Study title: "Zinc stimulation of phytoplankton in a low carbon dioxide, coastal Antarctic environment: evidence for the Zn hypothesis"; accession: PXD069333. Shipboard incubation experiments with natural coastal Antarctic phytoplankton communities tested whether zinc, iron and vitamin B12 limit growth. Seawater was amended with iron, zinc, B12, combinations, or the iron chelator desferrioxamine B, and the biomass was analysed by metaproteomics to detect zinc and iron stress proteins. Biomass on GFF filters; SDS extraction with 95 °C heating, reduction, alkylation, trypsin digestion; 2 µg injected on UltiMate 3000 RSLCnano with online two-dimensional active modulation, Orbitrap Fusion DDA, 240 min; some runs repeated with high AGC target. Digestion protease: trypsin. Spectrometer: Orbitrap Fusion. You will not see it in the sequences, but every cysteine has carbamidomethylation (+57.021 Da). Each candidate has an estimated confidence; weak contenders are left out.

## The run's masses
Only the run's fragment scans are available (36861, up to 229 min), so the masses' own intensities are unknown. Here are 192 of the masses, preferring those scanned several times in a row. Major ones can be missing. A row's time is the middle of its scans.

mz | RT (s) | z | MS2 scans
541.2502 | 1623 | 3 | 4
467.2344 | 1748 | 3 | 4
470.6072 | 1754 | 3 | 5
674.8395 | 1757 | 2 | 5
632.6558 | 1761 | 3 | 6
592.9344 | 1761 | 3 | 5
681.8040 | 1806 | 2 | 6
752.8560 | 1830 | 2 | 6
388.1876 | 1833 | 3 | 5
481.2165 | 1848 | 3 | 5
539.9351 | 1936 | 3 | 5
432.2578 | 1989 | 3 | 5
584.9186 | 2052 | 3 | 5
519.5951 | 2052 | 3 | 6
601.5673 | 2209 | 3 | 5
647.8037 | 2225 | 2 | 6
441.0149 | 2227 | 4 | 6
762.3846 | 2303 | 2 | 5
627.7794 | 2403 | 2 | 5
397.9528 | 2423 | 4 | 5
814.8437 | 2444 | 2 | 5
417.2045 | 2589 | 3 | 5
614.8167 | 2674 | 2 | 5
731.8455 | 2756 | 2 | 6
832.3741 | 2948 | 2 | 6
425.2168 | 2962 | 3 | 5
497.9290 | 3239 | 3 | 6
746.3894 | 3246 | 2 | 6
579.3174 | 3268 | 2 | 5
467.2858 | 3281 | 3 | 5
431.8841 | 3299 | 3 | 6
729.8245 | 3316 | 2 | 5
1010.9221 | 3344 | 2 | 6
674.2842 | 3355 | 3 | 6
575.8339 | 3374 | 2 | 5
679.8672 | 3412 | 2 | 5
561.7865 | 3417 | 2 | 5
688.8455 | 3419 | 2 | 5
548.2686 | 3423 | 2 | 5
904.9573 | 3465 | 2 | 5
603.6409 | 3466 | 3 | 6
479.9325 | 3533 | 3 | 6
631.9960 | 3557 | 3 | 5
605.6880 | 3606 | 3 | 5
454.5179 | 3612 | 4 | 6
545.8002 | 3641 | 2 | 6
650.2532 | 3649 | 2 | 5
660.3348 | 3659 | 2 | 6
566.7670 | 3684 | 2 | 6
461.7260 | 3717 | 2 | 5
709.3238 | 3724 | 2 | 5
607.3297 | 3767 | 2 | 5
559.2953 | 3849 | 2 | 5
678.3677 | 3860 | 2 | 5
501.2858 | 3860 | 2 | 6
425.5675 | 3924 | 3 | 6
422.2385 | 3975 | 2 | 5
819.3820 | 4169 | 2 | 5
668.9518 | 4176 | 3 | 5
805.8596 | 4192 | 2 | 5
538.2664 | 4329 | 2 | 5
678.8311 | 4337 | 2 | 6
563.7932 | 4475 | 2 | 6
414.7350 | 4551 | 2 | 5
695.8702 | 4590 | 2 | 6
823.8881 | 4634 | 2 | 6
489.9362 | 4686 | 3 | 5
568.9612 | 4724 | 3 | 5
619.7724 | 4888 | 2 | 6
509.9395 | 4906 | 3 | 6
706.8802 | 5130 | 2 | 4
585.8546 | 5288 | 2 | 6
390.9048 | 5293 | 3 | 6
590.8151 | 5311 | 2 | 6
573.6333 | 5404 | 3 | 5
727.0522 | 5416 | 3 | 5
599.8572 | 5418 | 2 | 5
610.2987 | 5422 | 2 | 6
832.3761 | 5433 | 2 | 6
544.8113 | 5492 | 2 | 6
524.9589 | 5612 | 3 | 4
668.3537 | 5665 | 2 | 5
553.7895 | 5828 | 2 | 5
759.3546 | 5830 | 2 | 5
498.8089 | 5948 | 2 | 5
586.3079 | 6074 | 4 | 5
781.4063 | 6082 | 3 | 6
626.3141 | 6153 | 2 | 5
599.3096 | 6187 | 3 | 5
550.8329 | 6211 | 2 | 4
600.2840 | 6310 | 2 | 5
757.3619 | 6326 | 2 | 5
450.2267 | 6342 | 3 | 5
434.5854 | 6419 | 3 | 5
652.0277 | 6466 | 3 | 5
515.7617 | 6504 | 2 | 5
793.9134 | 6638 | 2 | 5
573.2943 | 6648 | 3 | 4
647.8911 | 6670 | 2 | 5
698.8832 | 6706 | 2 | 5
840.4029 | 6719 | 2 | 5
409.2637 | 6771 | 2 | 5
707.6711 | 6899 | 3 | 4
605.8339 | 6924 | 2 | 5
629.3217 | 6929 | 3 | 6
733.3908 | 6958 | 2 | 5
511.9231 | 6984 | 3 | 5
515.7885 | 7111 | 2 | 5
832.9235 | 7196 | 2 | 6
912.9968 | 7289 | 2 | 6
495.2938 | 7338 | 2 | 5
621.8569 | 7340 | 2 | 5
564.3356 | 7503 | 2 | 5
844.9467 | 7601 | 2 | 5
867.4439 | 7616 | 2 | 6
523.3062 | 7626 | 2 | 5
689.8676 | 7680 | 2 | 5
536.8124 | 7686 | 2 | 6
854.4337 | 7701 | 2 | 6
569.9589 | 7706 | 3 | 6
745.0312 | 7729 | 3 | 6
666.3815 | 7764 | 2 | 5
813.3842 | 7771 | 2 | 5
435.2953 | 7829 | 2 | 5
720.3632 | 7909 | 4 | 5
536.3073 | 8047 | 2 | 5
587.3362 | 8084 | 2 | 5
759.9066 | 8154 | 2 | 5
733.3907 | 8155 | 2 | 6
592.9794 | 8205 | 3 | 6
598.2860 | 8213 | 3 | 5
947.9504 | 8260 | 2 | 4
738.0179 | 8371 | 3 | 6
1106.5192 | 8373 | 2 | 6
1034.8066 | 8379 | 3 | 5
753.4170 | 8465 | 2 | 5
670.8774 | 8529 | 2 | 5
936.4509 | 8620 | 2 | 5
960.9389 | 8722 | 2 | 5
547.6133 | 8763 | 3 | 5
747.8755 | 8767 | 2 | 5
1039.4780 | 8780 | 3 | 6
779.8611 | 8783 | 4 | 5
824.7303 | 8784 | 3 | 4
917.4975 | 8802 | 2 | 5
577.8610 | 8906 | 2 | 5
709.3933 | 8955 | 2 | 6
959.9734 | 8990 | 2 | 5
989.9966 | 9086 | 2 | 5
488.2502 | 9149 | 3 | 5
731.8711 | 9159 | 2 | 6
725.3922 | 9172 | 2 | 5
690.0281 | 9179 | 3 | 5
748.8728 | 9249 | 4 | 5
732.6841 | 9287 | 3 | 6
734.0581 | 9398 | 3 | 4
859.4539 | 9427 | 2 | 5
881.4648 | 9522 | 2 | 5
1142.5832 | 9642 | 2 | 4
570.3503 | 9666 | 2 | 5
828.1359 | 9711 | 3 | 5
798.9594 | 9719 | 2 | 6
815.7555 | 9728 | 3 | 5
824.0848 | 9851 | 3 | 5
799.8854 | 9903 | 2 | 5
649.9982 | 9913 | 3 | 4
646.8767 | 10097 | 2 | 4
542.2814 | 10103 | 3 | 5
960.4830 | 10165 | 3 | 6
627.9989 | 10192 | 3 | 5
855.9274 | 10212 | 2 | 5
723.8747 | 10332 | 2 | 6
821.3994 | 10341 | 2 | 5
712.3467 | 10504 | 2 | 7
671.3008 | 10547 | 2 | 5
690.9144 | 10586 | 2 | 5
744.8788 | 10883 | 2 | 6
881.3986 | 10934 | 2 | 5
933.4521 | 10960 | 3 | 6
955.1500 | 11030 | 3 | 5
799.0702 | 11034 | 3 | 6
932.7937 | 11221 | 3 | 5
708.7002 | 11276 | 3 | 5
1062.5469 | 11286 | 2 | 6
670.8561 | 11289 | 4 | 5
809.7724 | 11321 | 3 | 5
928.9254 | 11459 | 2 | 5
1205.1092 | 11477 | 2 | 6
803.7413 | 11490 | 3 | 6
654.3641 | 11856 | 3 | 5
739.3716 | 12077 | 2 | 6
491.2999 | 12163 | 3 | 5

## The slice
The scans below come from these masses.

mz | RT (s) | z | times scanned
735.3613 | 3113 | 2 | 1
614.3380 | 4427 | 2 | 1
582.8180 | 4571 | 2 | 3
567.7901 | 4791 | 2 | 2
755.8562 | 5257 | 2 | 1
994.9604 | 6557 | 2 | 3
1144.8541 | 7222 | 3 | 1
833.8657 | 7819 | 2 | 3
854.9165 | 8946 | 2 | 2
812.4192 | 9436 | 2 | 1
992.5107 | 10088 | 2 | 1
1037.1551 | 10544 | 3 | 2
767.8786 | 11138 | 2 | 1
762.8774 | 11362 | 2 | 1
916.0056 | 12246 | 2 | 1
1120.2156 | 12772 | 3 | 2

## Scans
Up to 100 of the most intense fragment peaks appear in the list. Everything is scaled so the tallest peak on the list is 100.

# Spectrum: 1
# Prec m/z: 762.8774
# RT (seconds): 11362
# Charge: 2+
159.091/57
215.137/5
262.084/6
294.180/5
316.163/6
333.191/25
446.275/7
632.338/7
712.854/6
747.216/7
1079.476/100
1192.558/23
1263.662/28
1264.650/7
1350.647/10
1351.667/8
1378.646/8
Peak identities: y2 333.191, y3 446.275, y11 1263.662, y11++ 632.338, b2 262.084, b10 1079.476, b11 1192.558, b12 1378.646, y2-NH3 316.163, a12 1350.647, immonium W 159.091
First choice: TCGPLQTALDLWK with a sodium ion in place of a proton (+21.982 Da) (unlocalised) [40%]

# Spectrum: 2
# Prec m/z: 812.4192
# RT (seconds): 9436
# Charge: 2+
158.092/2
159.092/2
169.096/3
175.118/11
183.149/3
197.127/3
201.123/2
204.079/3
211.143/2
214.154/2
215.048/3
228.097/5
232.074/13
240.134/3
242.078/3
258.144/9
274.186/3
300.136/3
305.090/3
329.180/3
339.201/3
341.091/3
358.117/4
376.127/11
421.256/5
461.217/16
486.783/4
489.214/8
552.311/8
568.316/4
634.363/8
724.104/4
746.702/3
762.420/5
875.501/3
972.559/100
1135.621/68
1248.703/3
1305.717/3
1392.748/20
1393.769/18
Peak identities: y1 175.118, y2 274.186, y3 421.256, y5 634.363, y6 762.420, y7 875.501, y8 972.559, y8++ 486.783, y9 1135.621, y9++ 568.316, y10 1248.703, y11 1305.717, y12 1392.748, b2 232.074, b4 376.127, b5 489.214, y1-NH3 158.092, b4-H2O 358.117, a2 204.079, a5 461.217, int(PL-CO) 183.149, int(PL) 211.143, int(SGI-H2O) 240.134, int(SGI) 258.144, int(CSG) 305.090, int(PLQ) 339.201, int(PLQNV) 552.311
First choice: ACSGIYPLQNVFVR [99%]

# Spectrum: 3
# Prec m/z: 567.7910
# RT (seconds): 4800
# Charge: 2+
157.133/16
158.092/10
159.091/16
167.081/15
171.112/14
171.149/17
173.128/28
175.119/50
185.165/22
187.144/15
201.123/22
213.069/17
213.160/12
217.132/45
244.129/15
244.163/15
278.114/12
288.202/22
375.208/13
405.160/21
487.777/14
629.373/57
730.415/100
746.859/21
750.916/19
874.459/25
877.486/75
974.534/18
Peak identities: y1 175.119, y2 288.202, y6 629.373, y7 730.415, y8 877.486, y9 974.534, y9++ 487.777, b3 405.160, y1-NH3 158.092, int(VA) 171.112
First choice: CPFTGNVAIR [99%]

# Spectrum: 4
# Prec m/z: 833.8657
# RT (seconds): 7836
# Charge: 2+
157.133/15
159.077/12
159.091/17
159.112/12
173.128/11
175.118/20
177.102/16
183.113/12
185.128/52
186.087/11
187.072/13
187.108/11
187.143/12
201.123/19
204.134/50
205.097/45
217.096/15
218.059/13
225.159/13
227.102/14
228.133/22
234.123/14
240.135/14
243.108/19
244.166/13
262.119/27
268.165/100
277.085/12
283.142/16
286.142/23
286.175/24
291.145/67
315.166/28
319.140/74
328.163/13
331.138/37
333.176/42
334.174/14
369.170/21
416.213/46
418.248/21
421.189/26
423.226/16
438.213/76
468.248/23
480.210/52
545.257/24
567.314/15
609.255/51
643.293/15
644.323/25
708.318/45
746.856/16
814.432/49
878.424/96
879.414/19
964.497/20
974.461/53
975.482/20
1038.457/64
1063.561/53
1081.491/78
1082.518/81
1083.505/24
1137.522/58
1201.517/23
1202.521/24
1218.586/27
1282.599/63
Peak identities: -
First choice: unassigned

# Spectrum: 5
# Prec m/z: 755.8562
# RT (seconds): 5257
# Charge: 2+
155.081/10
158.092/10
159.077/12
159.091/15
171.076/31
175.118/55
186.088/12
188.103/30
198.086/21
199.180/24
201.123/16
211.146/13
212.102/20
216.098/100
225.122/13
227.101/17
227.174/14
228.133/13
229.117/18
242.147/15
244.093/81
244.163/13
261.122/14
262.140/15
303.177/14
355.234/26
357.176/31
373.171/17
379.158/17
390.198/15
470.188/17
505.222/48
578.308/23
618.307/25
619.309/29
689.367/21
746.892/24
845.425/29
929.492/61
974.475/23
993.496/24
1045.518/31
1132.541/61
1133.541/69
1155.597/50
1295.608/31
Peak identities: y2 262.140, y3 390.198, y4 505.222, y5 618.307, y7 845.425, y8 974.475, y9 1045.518, y10 1132.541, y11 1295.608, b2 216.098, b3 379.158, y3-NH3 373.171, b2-H2O 198.086, a2 188.103, int(ENI) 357.176, y10 iso1 1133.541
First choice: NTYSAENIIDQDK [99%]

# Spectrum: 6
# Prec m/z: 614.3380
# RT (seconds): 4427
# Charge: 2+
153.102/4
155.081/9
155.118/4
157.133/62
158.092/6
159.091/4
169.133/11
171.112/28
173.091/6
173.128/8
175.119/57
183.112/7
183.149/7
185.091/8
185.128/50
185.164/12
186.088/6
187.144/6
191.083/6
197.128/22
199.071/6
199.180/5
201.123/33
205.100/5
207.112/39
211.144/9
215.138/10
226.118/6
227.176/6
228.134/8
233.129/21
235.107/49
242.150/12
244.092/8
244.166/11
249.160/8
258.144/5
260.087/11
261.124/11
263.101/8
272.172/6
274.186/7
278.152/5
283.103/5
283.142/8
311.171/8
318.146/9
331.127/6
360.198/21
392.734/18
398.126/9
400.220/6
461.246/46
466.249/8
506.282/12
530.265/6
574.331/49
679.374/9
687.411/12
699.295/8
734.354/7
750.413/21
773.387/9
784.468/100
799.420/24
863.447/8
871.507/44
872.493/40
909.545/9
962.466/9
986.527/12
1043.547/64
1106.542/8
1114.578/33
Peak identities: -
First choice: not identified

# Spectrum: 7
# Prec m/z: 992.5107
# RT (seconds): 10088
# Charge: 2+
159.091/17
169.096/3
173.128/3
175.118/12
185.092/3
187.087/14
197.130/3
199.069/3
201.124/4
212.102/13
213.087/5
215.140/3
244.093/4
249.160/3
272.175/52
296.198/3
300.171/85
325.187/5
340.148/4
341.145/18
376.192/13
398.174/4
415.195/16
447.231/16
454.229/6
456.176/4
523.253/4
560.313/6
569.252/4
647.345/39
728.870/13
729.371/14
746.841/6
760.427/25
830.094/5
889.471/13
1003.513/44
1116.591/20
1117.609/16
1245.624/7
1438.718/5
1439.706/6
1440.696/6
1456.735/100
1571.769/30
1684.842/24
Peak identities: y1 175.118, y3 376.192, y4 447.231, y5 560.313, y6 647.345, y7 760.427, y8 889.471, y9 1003.513, y10 1116.591, y13 1456.735, y13++ 728.870, y14 1571.769, y15 1684.842, b2 300.171, y13-H2O 1438.718, y13-NH3 1439.706, a2 272.175, int(IS-CO) 173.128, int(DP-CO) 185.092, int(IS) 201.124, int(PN) 212.102, int(DP) 213.087, int(NE) 244.093, int(PNE) 341.145, int(WLD) 415.195, int(PNEI) 454.229, immonium W 159.091, y13++ iso1 729.371
First choice: IWLDPNEINEISLANSR [99%]

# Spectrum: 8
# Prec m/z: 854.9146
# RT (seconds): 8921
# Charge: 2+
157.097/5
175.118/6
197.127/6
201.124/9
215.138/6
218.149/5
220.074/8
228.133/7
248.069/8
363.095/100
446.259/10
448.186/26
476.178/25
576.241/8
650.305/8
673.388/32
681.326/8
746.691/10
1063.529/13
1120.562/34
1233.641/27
Peak identities: y2 218.149, y4 446.259, y7 673.388, y11 1063.529, y12 1120.562, y13 1233.641, b2 248.069, b3 363.095, b4 476.178, y2-NH3 201.124, a2 220.074, a4 448.186, int(IGG) 228.133
First choice: CSDIIGGAFDGAVLDAK [99%]

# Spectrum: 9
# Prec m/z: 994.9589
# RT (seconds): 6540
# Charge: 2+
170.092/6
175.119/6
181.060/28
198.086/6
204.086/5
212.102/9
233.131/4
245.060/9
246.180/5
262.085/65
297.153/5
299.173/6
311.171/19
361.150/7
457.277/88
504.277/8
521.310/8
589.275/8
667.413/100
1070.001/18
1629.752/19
Peak identities: y2 246.180, y4 457.277, y6 667.413, b2 262.085, b3 361.150, b2-CH4SO 198.086, b2-NH3 245.060, b3-CH4SO 297.153, int(PN) 212.102, int(PNV) 311.171, int(PLPNV) 521.310
First choice: NM[+15.9949]VDDSGTDEEIPLPNVK [90%]

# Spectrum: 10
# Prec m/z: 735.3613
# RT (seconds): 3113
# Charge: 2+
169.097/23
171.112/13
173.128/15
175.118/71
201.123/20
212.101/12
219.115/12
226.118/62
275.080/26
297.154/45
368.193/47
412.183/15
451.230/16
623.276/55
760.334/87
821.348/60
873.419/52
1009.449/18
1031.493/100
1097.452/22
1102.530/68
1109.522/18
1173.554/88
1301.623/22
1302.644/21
Peak identities: y1 175.118, y3 451.230, y5 623.276, y6 760.334, y7 873.419, y9 1031.493, y10 1102.530, y11 1173.554, y12 1301.623, b2 169.097, b3 297.154, b4 368.193, int(PQ) 226.118
First choice: APQAAGTIHGDFER [99%]

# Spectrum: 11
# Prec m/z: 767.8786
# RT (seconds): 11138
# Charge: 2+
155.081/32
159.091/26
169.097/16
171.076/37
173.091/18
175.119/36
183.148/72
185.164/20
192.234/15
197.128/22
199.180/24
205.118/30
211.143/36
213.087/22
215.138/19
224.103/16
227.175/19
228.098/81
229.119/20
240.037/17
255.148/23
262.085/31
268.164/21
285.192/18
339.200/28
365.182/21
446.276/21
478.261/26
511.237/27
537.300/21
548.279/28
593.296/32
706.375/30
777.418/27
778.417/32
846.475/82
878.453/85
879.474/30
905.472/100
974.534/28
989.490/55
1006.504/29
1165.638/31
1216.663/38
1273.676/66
Peak identities: y2 365.182, y3 478.261, y4 593.296, y5 706.375, y6 777.418, y7 878.453, y8 1006.504, y10 1216.663, y11 1273.676, b2 262.085, y8-NH3 989.490, b5-H2O 511.237, int(GPL) 268.164, int(PLQ) 339.200, immonium W 159.091
First choice: TCGPLQTALDLW[+31.9898]K [90%]

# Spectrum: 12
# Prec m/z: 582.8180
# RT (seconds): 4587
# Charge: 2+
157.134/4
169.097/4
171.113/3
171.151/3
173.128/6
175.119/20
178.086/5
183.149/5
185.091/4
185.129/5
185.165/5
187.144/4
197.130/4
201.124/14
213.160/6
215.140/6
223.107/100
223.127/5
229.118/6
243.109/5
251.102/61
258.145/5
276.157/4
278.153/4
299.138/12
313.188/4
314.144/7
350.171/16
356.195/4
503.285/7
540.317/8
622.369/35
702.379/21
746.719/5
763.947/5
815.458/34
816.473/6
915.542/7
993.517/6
Peak identities: y2 276.157, y4 503.285, y6 702.379, y7 815.458, b2 251.102, b3 350.171, y2-H2O 258.145, a2 223.107, int(LA-CO) 157.134, int(LA) 185.129, int(VL-CO) 185.165, int(VL) 213.160, int(QN) 243.109, int(LAQ) 313.188, int(AQN) 314.144, int(QNI) 356.195
First choice: SYVLAQNIEK [80%]

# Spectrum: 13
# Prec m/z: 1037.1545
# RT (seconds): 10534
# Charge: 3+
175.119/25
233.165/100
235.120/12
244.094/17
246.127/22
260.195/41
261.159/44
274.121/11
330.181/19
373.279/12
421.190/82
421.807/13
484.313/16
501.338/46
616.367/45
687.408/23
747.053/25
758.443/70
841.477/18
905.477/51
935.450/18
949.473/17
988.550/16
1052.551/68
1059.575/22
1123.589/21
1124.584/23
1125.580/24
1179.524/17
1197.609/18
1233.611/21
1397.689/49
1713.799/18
Peak identities: y2 260.195, y3 373.279, y4 501.338, y5 616.367, y6 687.408, y7 758.443, y8 905.477, y9 1052.551, y10 1123.589, b2 261.159, b3 421.190, b11 1197.609, b13 1397.689, y4-NH3 484.313, y8-CH4SO 841.477, y9-CH4SO 988.550, a2 233.165, int(PH) 235.120, int(DQ) 244.094, int(IC-CO) 246.127, int(IC) 274.121, y10 iso1 1124.584, y10 iso2 1125.580
First choice: FICIPHLGASTAEAEDNCAFM[+15.9949]AADQIIK [90%]

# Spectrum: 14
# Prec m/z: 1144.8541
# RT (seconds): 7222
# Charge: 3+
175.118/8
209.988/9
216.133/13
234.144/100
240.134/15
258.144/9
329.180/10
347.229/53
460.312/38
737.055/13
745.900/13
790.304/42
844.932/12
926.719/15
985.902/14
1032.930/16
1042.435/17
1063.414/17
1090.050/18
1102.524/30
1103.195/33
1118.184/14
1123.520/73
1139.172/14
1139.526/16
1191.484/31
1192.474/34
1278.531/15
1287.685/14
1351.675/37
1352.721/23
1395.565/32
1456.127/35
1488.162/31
Peak identities: y2 234.144, y3 347.229, y4 460.312, y15 1351.675, y18++ 844.932, y29++ 1488.162, b2 258.144, b3 329.180, b7 790.304, b9 1063.414, b10 1191.484, b12 1395.565, y2-H2O 216.133, y15-CH4SO 1287.685, b2-H2O 240.134, b18-NH3++ 1032.930, p-CH4SO+++ 1123.520, p-NH3+++ 1139.172
First choice: KEAEGCDCLQGFTM[+15.9949]THSLGGGTGSGM[+15.9949]GTLLISK [90%]

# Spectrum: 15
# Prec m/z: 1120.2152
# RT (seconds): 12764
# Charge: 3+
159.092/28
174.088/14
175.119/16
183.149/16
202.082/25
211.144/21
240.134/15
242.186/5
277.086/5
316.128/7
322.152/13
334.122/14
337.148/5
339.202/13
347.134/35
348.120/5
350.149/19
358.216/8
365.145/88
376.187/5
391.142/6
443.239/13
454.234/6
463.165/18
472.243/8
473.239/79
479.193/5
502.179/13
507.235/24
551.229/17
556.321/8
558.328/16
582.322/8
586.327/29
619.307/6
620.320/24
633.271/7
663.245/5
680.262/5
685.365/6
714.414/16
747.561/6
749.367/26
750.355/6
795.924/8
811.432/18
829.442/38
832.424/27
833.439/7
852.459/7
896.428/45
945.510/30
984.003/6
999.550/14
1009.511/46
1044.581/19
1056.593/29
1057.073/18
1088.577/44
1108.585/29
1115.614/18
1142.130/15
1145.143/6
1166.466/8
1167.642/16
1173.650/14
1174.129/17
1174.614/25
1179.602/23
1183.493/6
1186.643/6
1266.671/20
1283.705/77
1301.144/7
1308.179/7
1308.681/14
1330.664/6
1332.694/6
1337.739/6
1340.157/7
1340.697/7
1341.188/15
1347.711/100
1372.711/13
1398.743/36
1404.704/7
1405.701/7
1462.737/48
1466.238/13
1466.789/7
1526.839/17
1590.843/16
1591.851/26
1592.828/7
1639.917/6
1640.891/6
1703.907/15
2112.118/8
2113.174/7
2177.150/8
Peak identities: y1 175.119, y4 507.235, y5 620.320, y6 749.367, y7 896.428, y8 1009.511, y9 1108.585, y10 1179.602, y12 1347.711, y13 1462.737, y14 1590.843, y14++ 795.924, y15 1703.907, y15++ 852.459, y19++ 1088.577, y21++ 1173.650, y22++ 1266.671, y24++ 1404.704, b2 202.082, b3 365.145, b4 551.229, b5 680.262, b9 1183.493, y4-CH4SO 443.239, y5-CH4SO 556.321, y6-CH4SO 685.365, y8-CH4SO 945.510, y9-CH4SO 1044.581, y10-CH4SO 1115.614, y12-CH4SO 1283.705, y12-NH3 1330.664, y13-CH4SO 1398.743, y14-CH4SO 1526.839, y15-CH4SO 1639.917, y24-CH4SO++ 1372.711, b3-H2O 347.134, b3-NH3 348.120, b5-NH3 663.245, b9-NH3 1166.466, a2 174.088, a3 337.148, int(LP-CO) 183.149, int(LP) 211.144, int(PAA) 240.134, int(IK) 242.186, int(EM[+15.9949]) 277.086, int(WE) 316.128, int(YW-CO) 322.152, int(M[+15.9949]W) 334.122, int(PAAV) 339.202, int(YW) 350.149, int(PLF) 358.216, int(LFD) 376.187, int(M[+15.9949]WG) 391.142, int(WEM[+15.9949]) 463.165, int(DIKD) 472.243, int(PLFD) 473.239, int(YWE) 479.193, int(PLFDI) 586.327, int(PLFDIK) 714.414, immonium W 159.092, y14 iso1 1591.851
First choice: NSYWEM[+15.9949]WGLPLFDIKDPAAVLFEINM[+15.9949]AR [99%]

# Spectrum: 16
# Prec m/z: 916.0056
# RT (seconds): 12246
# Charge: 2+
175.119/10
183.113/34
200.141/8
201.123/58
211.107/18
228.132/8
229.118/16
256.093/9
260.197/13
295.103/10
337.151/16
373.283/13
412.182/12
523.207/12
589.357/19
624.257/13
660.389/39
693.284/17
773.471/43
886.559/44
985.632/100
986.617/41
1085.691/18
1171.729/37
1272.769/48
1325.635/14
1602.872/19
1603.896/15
Peak identities: y2 260.197, y3 373.283, y5 589.357, y6 660.389, y7 773.471, y8 886.559, y9 985.632, y11 1171.729, y12 1272.769, y16 1602.872, b2 229.118, b2-H2O 211.107, a2 201.123
First choice: EVGDGTTSVVILASELLK [99%]

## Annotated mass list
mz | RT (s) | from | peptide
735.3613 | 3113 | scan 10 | APQAAGTIHGDFER
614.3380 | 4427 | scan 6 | unknown
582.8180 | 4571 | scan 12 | SYVLAQNIEK (uncertain)
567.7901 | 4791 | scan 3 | CPFTGNVAIR
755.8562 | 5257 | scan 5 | NTYSAENIIDQDK
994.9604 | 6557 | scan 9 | NM[+15.9949]VDDSGTDEEIPLPNVK
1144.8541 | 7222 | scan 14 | KEAEGCDCLQGFTM[+15.9949]THSLGGGTGSGM[+15.9949]GTLLISK
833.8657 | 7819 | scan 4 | unknown
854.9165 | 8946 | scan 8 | CSDIIGGAFDGAVLDAK
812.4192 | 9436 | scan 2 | ACSGIYPLQNVFVR
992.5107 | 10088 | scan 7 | IWLDPNEINEISLANSR
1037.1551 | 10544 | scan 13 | FICIPHLGASTAEAEDNCAFM[+15.9949]AADQIIK
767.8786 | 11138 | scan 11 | TCGPLQTALDLW[+31.9898]K
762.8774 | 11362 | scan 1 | TCGPLQTALDLWK + a sodium ion in place of a proton (+21.982 Da) (site open) (only a guess)
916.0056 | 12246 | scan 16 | EVGDGTTSVVILASELLK
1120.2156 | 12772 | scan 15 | NSYWEM[+15.9949]WGLPLFDIKDPAAVLFEINM[+15.9949]AR